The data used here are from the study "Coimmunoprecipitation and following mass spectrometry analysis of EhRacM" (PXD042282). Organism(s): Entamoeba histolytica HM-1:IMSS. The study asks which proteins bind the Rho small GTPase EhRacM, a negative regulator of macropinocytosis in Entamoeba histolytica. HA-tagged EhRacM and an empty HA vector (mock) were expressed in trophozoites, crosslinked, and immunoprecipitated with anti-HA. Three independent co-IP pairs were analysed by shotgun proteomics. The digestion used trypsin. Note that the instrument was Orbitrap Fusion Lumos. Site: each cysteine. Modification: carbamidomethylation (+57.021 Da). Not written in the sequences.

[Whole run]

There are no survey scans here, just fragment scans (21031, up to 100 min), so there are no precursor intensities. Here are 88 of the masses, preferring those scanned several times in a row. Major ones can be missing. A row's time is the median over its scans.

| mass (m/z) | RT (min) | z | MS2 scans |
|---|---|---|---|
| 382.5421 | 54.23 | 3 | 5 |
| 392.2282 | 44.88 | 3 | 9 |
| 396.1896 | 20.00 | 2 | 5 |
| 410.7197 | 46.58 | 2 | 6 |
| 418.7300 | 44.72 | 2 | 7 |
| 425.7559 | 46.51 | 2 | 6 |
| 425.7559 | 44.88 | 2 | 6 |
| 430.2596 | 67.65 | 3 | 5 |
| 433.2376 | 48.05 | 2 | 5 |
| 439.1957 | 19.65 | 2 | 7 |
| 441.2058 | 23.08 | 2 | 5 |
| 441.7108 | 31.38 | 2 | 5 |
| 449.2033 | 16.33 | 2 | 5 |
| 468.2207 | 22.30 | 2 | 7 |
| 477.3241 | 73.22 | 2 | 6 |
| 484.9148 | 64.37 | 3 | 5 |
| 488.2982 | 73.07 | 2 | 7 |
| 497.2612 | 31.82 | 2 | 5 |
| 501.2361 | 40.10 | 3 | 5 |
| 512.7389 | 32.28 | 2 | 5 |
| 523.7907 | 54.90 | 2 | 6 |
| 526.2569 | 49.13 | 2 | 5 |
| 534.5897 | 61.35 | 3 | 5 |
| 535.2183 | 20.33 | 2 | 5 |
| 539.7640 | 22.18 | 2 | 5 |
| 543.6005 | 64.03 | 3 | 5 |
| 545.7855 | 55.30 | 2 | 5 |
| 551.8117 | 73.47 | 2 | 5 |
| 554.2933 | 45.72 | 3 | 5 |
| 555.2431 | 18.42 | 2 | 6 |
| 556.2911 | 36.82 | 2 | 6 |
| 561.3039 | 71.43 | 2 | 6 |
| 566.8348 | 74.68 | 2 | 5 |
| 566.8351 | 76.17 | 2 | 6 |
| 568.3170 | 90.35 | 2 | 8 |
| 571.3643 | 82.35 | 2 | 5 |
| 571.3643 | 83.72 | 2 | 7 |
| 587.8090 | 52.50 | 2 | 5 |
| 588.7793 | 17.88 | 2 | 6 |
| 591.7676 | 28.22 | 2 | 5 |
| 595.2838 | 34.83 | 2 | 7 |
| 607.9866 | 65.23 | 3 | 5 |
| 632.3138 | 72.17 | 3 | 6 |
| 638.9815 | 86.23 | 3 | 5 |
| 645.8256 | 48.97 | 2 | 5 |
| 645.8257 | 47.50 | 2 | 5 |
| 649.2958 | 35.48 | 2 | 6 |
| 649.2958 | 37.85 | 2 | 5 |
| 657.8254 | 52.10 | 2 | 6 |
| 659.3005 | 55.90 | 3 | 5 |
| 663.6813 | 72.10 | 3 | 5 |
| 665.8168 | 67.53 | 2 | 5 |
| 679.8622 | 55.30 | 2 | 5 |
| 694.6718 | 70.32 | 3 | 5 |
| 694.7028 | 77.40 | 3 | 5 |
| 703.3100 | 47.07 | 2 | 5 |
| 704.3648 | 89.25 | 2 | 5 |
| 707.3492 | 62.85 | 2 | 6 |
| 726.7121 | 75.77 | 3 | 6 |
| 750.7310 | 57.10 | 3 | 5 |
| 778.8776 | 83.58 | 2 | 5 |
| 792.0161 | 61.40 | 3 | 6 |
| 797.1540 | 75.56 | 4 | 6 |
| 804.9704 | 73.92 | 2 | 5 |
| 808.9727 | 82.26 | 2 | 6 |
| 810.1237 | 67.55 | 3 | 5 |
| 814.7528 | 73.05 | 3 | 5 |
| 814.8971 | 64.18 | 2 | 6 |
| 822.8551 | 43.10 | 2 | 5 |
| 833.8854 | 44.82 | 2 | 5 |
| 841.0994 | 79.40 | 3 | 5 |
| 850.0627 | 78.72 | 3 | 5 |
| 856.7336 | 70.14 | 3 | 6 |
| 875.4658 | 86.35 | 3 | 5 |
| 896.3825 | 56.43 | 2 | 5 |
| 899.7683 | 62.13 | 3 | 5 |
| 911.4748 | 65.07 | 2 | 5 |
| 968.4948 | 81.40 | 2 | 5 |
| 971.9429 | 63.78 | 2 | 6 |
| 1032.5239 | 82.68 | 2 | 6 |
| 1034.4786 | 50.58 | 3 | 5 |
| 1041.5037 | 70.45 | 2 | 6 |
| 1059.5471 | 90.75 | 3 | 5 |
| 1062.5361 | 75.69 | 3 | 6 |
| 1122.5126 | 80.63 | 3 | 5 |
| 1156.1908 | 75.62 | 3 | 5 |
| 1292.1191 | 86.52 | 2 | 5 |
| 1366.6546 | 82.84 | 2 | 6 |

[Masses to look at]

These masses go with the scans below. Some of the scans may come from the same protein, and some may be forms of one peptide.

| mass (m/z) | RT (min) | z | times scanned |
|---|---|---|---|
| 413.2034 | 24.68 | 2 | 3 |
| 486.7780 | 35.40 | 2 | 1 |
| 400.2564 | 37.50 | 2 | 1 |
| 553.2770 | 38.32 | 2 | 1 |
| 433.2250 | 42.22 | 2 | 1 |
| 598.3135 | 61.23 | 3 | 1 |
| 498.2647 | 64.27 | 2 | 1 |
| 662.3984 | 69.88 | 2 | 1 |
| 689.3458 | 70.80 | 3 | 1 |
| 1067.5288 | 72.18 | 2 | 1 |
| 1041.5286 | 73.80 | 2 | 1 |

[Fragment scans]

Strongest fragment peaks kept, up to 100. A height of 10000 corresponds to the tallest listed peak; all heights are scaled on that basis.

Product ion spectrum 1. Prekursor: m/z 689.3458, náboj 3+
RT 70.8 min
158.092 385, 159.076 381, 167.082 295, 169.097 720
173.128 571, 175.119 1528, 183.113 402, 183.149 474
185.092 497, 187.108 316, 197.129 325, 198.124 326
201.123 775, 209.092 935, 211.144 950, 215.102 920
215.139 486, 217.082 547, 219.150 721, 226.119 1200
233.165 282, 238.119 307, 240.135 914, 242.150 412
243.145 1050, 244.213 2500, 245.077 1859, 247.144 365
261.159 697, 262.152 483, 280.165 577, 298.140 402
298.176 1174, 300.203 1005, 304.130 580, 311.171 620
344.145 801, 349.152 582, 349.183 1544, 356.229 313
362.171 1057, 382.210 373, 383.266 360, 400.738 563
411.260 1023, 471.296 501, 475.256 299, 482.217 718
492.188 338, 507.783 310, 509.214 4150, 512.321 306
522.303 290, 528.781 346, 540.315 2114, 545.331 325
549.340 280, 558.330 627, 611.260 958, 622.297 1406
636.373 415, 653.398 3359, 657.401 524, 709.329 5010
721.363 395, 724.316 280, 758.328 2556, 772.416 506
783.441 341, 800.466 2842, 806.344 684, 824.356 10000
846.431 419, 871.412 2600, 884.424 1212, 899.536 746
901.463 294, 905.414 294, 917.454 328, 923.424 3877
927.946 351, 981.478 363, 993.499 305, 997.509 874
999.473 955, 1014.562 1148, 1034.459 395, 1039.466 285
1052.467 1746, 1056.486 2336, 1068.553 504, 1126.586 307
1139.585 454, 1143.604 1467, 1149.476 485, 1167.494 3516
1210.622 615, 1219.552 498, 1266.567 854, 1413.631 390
What each peak is:
y1 175.12
y2 262.15
y3 349.18
y4 509.21
y5 622.30
y6 709.33
y7 824.36
y8 923.42
y9 1052.47
y10 1167.49
y11 1266.57
y12 1413.63
b2 243.15
b5 540.32
b6 653.40
b7 800.47
b7 2+ 400.74
b8 899.54
b9 1014.56
b9 2+ 507.78
b10 1143.60
y1-NH3 158.09
y4-NH3 492.19
y7-H2O 806.34
y8-H2O 905.41
y9-H2O 1034.46
y10-H2O 1149.48
b2-NH3 226.12
b5-H2O 522.30
b6-NH3 636.37
b7-NH3 783.44
b10-NH3 1126.59
a5 512.32
PS-H2O internal 167.08
SI-CO internal 173.13
SI-H2O internal 183.11
PS internal 185.09
VD-CO internal 187.11
SI internal 201.12
VD internal 215.10
DE-CO internal 217.08
FV-CO internal 219.15
IF-CO internal 233.17
DE internal 245.08
FV internal 247.14
IF internal 261.16
PSI-H2O internal 280.17
PSI internal 298.18
VDE internal 344.15
FVD internal 362.17
PSII internal 411.26
IFVD internal 475.26
PSIIF internal 558.33
PSIIFV internal 657.40
Best candidate: NKPSIIFVDEVDSLCSSR (0.99)
Protein: Vacuolar sorting protein VPS4, putative (EHI_118900, C4LYN8)
Likely co-fragmented peptide: GTYGQLFECFR, 2+, precursor 689.32. Ions: b2 159.08, y3 482.22, y4 611.26, y5 758.33, y6 871.41, y7 999.47, y8 1056.49, y9 1219.55

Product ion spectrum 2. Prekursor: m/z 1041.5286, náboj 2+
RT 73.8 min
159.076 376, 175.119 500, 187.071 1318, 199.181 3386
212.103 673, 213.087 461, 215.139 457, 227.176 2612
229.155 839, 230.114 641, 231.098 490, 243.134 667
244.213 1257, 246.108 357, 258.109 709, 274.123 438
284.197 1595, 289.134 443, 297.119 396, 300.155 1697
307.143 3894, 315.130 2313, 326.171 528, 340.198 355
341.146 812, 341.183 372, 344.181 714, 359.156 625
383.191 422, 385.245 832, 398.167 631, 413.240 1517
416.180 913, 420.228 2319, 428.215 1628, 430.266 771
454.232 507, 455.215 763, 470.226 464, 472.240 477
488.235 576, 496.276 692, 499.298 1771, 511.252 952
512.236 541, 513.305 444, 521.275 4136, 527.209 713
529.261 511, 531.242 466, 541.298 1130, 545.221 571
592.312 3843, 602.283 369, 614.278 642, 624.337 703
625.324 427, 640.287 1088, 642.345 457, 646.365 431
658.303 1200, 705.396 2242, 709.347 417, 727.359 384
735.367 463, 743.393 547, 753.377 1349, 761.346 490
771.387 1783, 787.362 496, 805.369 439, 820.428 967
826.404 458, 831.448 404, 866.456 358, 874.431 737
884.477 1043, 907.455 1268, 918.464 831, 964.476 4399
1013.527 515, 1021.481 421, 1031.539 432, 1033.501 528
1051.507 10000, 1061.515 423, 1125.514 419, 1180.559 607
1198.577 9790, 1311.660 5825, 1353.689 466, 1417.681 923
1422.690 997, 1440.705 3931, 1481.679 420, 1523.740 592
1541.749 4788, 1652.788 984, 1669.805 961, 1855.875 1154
What each peak is:
y2 307.14
y3 420.23
y4 521.28
y5 592.31
y6 705.40
y7 820.43
y8 907.46
y9 964.48
y10 1051.51
y11 1198.58
y12 1311.66
y13 1440.71
y14 1541.75
y15 1669.81
y17 1855.88
b2 227.18
b3 284.20
b4 413.24
b5 541.30
b6 642.35
b7 771.39
b8 884.48
b9 1031.54
y2-H2O 289.13
y10-H2O 1033.50
y11-H2O 1180.56
y13-H2O 1422.69
y14-H2O 1523.74
y15-NH3 1652.79
y15-H2O 2+ 826.40
b6-H2O 624.34
b6-NH3 625.32
b7-H2O 753.38
b8-H2O 866.46
b9-H2O 1013.53
a2 199.18
a4 385.25
a5 513.31
a7 743.39
GE-CO internal 159.08
GE internal 187.07
QT-H2O internal 212.10
TE-H2O internal 213.09
TL internal 215.14
QT internal 230.11
TE internal 231.10
EL internal 243.13
EQ internal 258.11
LC internal 274.12
GEQ-H2O internal 297.12
LGE internal 300.16
GEQ internal 315.13
TEL-H2O internal 326.17
EQT-H2O internal 341.15
TEL internal 344.18
EQT internal 359.16
GEQT internal 416.18
LGEQ internal 428.22
QTEL internal 472.24
Best candidate: ILGEQTELFSGSDIATLCK (0.99)
Protein: Vacuolar sorting protein VPS4, putative (EHI_118900, C4LYN8)

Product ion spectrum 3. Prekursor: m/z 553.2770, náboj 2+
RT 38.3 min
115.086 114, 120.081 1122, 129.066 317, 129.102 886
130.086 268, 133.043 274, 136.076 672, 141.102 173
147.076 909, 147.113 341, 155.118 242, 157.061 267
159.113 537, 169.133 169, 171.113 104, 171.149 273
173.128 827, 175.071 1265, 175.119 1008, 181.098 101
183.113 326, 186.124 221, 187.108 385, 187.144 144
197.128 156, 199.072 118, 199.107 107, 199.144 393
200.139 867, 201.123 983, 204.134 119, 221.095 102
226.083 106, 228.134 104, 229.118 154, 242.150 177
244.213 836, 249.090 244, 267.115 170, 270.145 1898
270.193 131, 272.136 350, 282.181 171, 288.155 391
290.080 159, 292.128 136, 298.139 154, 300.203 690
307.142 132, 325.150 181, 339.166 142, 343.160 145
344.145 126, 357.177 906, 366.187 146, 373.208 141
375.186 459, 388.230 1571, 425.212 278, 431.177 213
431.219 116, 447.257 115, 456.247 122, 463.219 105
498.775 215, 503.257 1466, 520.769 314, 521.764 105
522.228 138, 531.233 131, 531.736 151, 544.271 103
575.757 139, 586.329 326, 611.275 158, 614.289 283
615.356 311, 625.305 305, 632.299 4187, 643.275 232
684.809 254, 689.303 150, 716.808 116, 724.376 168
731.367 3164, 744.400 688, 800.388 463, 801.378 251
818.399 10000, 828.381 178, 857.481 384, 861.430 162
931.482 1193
What each peak is:
y1 175.12
y3 388.23
y4 503.26
y5 632.30
y6 731.37
y6 2+ 366.19
y7 818.40
y8 931.48
b2 175.07
b3 288.16
b4 375.19
y2-NH3 272.14
y5-H2O 614.29
y7-H2O 800.39
y7-NH3 801.38
b2-H2O 157.06
b3-H2O 270.15
b4-H2O 357.18
b5-H2O 456.25
a2 147.08
prec-H2O 2+ 544.27
SV-CO internal 159.11
SI-CO internal 173.13
SI-H2O internal 183.11
SV internal 187.11
SI internal 201.12
VE internal 229.12
VED internal 344.15
SVED internal 431.18
Best candidate: SSISVEDVNR (0.99)
Protein: Vacuolar sorting protein VPS4, putative (EHI_118900, C4LYN8)

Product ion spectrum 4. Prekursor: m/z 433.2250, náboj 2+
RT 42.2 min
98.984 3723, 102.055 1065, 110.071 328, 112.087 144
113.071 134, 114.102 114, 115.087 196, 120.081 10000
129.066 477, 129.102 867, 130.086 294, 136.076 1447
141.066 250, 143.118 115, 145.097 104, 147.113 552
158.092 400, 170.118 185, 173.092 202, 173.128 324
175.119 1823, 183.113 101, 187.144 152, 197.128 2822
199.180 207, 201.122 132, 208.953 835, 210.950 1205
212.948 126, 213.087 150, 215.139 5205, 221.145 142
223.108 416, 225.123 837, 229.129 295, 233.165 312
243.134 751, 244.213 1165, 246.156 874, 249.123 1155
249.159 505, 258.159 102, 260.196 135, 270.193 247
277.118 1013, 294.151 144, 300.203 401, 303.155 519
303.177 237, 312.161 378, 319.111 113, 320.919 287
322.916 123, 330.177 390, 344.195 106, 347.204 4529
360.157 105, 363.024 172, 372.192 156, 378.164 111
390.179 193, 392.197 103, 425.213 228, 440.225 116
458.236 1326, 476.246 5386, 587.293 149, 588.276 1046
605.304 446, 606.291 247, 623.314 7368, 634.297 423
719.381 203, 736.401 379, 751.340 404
What each peak is:
y1 175.12
y2 246.16
y3 347.20
y4 476.25
y5 623.31
y5 2+ 312.16
y6 736.40
b2 243.13
y1-NH3 158.09
y2-NH3 229.13
y3-NH3 330.18
y4-H2O 458.24
y5-H2O 605.30
y5-NH3 606.29
y5-H2O 2+ 303.16
b2-H2O 225.12
b3-H2O 372.19
a1 102.06
a2 215.14
TA-CO internal 145.10
TA internal 173.09
FE-CO internal 249.12
FE internal 277.12
FET-H2O internal 360.16
FET internal 378.16
imm R-NH3 112.09
imm F 120.08
Best candidate: ELFETAR (0.99)
Protein: Vacuolar sorting protein VPS4, putative (EHI_118900, C4LYN8)

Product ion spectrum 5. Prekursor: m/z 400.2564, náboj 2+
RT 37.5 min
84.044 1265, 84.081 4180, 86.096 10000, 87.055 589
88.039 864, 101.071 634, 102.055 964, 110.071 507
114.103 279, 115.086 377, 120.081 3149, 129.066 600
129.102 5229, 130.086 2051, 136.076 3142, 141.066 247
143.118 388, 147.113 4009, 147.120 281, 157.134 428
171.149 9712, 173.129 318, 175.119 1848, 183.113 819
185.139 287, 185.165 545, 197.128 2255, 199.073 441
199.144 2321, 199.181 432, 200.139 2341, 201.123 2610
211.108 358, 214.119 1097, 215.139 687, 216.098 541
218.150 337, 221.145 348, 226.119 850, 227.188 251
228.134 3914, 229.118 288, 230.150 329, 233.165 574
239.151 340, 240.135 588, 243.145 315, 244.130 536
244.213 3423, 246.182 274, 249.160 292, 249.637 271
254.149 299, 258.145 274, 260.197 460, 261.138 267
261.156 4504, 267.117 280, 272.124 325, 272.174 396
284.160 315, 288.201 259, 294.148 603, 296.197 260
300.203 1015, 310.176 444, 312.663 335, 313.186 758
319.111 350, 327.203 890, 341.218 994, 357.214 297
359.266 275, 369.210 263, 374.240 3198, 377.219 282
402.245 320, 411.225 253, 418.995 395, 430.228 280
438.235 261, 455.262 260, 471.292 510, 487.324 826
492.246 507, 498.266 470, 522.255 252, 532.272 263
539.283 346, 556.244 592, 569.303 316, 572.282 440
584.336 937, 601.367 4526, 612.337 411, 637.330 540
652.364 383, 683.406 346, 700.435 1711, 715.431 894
What each peak is:
y1 147.11
y2 261.16
y3 374.24
y4 487.32
y5 601.37
y6 700.44
b2 199.14
b3 313.19
y1-H2O 129.10
y1-NH3 130.09
y2-H2O 243.15
y2-NH3 244.13
y3-NH3 357.21
y5-NH3 584.34
y6-NH3 683.41
a2 171.15
NI-CO internal 200.14
VN internal 214.12
NI internal 228.13
VNI internal 327.20
NII internal 341.22
NIIN internal 455.26
imm K-NH3 84.08
imm L/I 86.10
imm N 87.06
Best candidate: VVNIINK (0.99)
Protein: Vacuolar sorting protein VPS4, putative (EHI_118900, C4LYN8)

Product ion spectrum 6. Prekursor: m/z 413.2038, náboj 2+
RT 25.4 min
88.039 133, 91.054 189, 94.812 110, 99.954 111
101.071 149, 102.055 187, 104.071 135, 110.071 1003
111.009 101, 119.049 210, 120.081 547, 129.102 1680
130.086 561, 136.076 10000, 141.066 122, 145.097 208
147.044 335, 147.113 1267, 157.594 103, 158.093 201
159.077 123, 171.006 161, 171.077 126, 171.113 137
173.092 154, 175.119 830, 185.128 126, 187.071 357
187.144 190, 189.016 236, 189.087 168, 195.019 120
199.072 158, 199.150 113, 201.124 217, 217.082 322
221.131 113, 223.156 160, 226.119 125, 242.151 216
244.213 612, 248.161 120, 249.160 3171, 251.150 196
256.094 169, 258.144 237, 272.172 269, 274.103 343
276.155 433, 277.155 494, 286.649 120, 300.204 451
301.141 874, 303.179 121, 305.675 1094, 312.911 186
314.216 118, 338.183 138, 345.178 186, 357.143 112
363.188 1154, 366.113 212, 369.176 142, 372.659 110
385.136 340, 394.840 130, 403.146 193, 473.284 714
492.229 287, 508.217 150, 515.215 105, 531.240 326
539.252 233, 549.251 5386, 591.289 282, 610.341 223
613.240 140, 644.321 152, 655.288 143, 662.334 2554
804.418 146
What each peak is:
y1 147.11
y2 276.16
y3 363.19
y4 492.23
y5 549.25
y6 662.33
b2 277.16
y1-H2O 129.10
y1-NH3 130.09
y2-H2O 258.14
y3-H2O 345.18
y5-H2O 531.24
y6-H2O 644.32
a2 249.16
GE-CO internal 159.08
LG internal 171.11
GE internal 187.07
ES-CO internal 189.09
ES-H2O internal 199.07
ES internal 217.08
GES-H2O internal 256.09
GES internal 274.10
GESE internal 403.15
imm E 102.06
imm Y 136.08
Best candidate: YLGESEK (0.99)
Protein: Vacuolar sorting protein VPS4, putative (EHI_118900, C4LYN8)

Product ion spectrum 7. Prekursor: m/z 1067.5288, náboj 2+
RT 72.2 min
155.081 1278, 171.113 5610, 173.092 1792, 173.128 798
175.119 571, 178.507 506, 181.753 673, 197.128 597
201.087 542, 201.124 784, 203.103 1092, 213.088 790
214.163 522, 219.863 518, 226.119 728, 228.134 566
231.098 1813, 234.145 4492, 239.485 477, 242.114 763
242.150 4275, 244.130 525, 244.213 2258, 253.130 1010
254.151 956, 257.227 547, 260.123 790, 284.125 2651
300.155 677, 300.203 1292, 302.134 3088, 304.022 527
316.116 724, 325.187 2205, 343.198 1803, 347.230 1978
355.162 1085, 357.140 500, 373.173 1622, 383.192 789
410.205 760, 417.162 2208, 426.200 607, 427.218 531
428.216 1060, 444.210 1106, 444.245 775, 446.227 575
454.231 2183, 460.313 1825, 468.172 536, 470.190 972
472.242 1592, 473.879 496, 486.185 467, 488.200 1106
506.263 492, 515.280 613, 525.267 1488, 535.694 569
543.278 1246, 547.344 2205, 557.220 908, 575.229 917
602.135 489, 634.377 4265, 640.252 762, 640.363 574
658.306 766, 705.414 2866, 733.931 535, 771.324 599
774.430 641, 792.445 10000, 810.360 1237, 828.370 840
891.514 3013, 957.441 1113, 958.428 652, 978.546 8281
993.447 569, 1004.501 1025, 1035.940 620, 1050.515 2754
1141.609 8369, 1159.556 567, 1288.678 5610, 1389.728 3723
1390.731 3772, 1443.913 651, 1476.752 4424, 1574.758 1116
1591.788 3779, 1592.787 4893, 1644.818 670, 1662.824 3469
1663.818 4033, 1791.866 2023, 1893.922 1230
What each peak is:
y2 234.15
y3 347.23
y4 460.31
y5 547.34
y6 634.38
y7 705.41
y8 792.45
y9 891.51
y10 978.55
y11 1141.61
y12 1288.68
y13 1389.73
y14 1476.75
y15 1591.79
y16 1662.82
y17 1791.87
b2 171.11
b3 242.15
b4 343.20
b5 472.24
b6 543.28
b7 658.31
b10 993.45
y8-H2O 774.43
y15-NH3 1574.76
y16-H2O 1644.82
b4-H2O 325.19
b5-H2O 454.23
b6-H2O 525.27
b9-H2O 828.37
a5 444.25
a6 515.28
AT-H2O internal 155.08
AT internal 173.09
SL-CO internal 173.13
EA internal 201.09
SL internal 201.12
TE-CO internal 203.10
TE-H2O internal 213.09
TE internal 231.10
ATE-H2O internal 284.13
ATE internal 302.13
EAD internal 316.12
ATEA internal 373.17
TEAD internal 417.16
y13 isotope 1390.73
y15 isotope 1592.79
y16 isotope 1663.82
Best candidate: AVATEADSTFYSVSASSLLSK (0.99)
Protein: Vacuolar sorting protein VPS4, putative (EHI_118900, C4LYN8)

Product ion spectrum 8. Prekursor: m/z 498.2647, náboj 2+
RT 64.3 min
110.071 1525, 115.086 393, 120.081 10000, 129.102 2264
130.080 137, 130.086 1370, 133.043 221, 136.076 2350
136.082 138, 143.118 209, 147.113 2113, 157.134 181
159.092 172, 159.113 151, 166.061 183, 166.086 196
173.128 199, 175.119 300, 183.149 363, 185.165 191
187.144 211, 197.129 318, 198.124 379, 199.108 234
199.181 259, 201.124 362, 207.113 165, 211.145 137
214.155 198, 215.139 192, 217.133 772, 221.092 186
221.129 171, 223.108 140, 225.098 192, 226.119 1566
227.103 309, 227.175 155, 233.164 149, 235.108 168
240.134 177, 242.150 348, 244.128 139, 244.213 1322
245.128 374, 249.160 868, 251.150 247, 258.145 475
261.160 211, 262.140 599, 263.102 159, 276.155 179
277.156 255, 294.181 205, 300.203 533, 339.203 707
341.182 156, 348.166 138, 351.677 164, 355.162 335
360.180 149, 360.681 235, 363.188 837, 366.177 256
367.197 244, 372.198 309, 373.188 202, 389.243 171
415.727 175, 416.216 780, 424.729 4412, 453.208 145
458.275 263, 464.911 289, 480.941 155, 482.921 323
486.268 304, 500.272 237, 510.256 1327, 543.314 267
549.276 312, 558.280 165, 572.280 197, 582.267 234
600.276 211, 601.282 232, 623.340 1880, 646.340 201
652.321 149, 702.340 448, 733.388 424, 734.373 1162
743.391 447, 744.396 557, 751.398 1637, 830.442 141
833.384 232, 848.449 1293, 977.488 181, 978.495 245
What each peak is:
y1 147.11
y2 262.14
y3 363.19
y4 510.26
y5 623.34
y6 751.40
y7 848.45
y7 2+ 424.73
b2 245.13
b3 373.19
b4 486.27
y1-H2O 129.10
y1-NH3 130.09
y2-H2O 244.13
y6-H2O 733.39
y6-H2O 2+ 367.20
y7-H2O 830.44
y7-H2O 2+ 415.73
y7-NH3 2+ 416.22
a2 217.13
a4 458.28
PQ-CO internal 198.12
QL-CO internal 214.16
PQ internal 226.12
LF-CO internal 233.16
QL internal 242.15
LF internal 261.16
PQL internal 339.20
imm F 120.08
Best candidate: FPQLFTDK (0.99)
Protein: Vacuolar sorting protein VPS4, putative (EHI_118900, C4LYN8)
Likely co-fragmented peptide: FDIHSFPEQLEK, 3+, precursor 497.25. Ions: b2 263.10, y2 276.16, b5 600.28, y5 646.34, y6 743.39, y8 977.49

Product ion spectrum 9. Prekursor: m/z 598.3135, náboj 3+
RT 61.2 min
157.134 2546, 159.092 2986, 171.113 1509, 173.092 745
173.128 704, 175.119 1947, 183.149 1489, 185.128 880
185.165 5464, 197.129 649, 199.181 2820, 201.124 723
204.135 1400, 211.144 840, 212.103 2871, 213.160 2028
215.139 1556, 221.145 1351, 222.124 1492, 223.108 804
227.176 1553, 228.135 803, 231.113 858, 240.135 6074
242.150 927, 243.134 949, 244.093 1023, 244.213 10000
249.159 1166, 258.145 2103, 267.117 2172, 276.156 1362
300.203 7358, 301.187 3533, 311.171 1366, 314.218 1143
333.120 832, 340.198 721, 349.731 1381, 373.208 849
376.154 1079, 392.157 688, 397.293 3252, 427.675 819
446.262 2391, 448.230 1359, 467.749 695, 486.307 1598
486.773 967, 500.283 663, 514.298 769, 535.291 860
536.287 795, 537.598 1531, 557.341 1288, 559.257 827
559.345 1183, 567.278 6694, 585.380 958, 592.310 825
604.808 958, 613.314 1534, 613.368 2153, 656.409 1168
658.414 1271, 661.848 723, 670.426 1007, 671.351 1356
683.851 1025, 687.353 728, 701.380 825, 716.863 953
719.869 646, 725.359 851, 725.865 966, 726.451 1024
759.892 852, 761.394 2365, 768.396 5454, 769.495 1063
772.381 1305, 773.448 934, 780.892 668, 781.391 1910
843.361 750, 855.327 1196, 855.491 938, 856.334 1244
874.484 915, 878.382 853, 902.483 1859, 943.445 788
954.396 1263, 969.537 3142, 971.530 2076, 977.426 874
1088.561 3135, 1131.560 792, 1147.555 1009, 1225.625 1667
What each peak is:
y2 276.16
y4 446.26
y5 559.35
y6 658.41
y8 902.48
y9 1088.56
y10 1225.63
y10 2+ 613.31
y12 2+ 719.87
y13 2+ 768.40
b2 258.15
b2-H2O 240.14
b6-H2O 687.35
b9-H2O 2+ 559.26
prec-H2O 3+ 592.31
PNV internal 311.17
KPN internal 340.20
PNVH internal 448.23
imm W 159.09
Best candidate: EKPNVHWEDVIGLEK (0.99)
Protein: Vacuolar sorting protein VPS4, putative (EHI_118900, C4LYN8)
Likely co-fragmented peptide: LINEIIEPVR, 2+, precursor 598.36. Ions: y1 175.12, b2 227.18, y4 500.28, y5 613.37, y6 726.45, y7 855.49, y8 969.54

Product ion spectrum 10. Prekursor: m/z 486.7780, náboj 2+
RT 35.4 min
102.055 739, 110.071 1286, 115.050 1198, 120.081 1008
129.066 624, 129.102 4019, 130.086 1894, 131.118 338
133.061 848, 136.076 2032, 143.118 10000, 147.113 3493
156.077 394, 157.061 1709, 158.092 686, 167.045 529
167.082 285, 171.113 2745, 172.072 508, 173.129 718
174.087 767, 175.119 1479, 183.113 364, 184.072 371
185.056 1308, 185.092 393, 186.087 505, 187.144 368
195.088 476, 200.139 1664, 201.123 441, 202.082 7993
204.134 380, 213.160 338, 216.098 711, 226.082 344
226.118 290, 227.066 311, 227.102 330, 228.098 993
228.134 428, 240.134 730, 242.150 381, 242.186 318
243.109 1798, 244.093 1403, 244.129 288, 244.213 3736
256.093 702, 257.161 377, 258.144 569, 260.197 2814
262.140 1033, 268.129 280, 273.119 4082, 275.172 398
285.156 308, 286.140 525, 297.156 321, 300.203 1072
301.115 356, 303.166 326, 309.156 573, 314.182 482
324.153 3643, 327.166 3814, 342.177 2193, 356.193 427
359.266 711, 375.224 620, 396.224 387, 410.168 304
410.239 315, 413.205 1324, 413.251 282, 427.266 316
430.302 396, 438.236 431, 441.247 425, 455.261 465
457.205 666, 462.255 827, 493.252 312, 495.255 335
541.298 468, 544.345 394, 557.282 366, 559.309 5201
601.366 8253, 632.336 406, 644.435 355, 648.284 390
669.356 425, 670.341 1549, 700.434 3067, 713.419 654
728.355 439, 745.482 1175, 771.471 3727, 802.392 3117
What each peak is:
y1 147.11
y2 260.20
y3 359.27
y4 430.30
y5 544.35
y6 601.37
y7 700.43
y8 771.47
b2 202.08
b3 273.12
y1-H2O 129.10
y1-NH3 130.09
y2-H2O 242.19
b2-H2O 184.07
b2-NH3 185.06
b3-NH3 256.09
a2 174.09
AVG internal 228.13
GNA internal 243.11
NAV internal 285.16
NAVG internal 342.18
Best candidate: SNAVGNAVLK (0.99)
Protein: Vacuolar sorting protein VPS4, putative (EHI_118900, C4LYN8)
Likely co-fragmented peptide: GIDQPSLDK, 2+, precursor 486.75. Ions: b2 171.11, y2 262.14, b3 286.14, y3 375.22, y4 462.26, y5 559.31, y7 802.39

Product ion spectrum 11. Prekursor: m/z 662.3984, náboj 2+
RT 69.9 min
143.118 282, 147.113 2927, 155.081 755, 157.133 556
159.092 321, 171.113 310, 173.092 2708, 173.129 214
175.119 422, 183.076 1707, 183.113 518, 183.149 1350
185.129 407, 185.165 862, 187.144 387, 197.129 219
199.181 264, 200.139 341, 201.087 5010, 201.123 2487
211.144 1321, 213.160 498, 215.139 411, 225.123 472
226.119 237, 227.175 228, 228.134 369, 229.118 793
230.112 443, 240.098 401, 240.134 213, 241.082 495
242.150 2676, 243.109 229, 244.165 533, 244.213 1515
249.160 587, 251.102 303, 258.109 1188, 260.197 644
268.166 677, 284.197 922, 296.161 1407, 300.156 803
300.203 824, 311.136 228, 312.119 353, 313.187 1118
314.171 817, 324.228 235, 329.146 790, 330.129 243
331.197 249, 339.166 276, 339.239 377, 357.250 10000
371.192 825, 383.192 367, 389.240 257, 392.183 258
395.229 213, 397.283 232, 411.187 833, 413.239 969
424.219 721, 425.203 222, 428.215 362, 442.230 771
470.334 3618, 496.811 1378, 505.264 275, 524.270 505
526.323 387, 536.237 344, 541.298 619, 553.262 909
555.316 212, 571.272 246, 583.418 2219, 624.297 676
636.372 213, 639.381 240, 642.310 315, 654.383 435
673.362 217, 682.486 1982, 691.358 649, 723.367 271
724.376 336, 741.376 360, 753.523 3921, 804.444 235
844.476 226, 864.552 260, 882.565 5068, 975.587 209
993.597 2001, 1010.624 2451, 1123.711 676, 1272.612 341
What each peak is:
y1 147.11
y2 260.20
y3 357.25
y4 470.33
y5 583.42
y6 682.49
y7 753.52
y8 882.57
y9 1010.62
y10 1123.71
b2 201.09
b3 314.17
b4 442.23
b5 571.27
b6 642.31
b7 741.38
y3-H2O 339.24
y8-H2O 864.55
y9-NH3 993.60
y9-H2O 2+ 496.81
b2-H2O 183.08
b3-H2O 296.16
b4-H2O 424.22
b4-NH3 425.20
b5-H2O 553.26
b6-H2O 624.30
b7-H2O 723.37
a2 173.09
AV-CO internal 143.12
AL-CO internal 157.13
AV internal 171.11
LP-CO internal 183.15
AL internal 185.13
VI-CO internal 185.17
IL-CO internal 199.18
LP internal 211.14
VI internal 213.16
IL internal 227.18
QE-CO internal 230.11
QE-H2O internal 240.10
LQ internal 242.15
QE internal 258.11
AVI internal 284.20
EAV internal 300.16
QEA-H2O internal 311.14
ALQ internal 313.19
ILP internal 324.23
QEA internal 329.15
LQE internal 371.19
AVIL internal 397.28
EAVI internal 413.24
QEAV internal 428.22
Best candidate: EALQEAVILPIK (0.99)
Protein: Vacuolar sorting protein VPS4, putative (EHI_118900, C4LYN8)

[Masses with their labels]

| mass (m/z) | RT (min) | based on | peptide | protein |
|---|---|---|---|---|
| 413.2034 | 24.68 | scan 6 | YLGESEK | Vacuolar sorting protein VPS4, putative (C4LYN8) |
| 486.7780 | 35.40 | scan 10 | SNAVGNAVLK | Vacuolar sorting protein VPS4, putative (C4LYN8) |
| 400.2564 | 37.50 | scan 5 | VVNIINK | Vacuolar sorting protein VPS4, putative (C4LYN8) |
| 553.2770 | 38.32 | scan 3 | SSISVEDVNR | Vacuolar sorting protein VPS4, putative (C4LYN8) |
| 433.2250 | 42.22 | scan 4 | ELFETAR | Vacuolar sorting protein VPS4, putative (C4LYN8) |
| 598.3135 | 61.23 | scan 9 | EKPNVHWEDVIGLEK | Vacuolar sorting protein VPS4, putative (C4LYN8) |
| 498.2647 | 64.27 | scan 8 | FPQLFTDK | Vacuolar sorting protein VPS4, putative (C4LYN8) |
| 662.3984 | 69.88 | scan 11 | EALQEAVILPIK | Vacuolar sorting protein VPS4, putative (C4LYN8) |
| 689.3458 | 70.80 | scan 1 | NKPSIIFVDEVDSLCSSR | Vacuolar sorting protein VPS4, putative (C4LYN8) |
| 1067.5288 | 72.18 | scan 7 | AVATEADSTFYSVSASSLLSK | Vacuolar sorting protein VPS4, putative (C4LYN8) |
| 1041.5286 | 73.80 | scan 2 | ILGEQTELFSGSDIATLCK | Vacuolar sorting protein VPS4, putative (C4LYN8) |

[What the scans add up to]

- Scans 1, 2, 3, 4, 5, 6, 7, 8, 9, 10 and 11: 11 peptides of Vacuolar sorting protein VPS4, putative (EHI_118900, C4LYN8). These scans cover residues 50-56, 94-118, 121-140, 163-190, 194-200, 202-219, 304-322 and 398-407 of its 419 residues.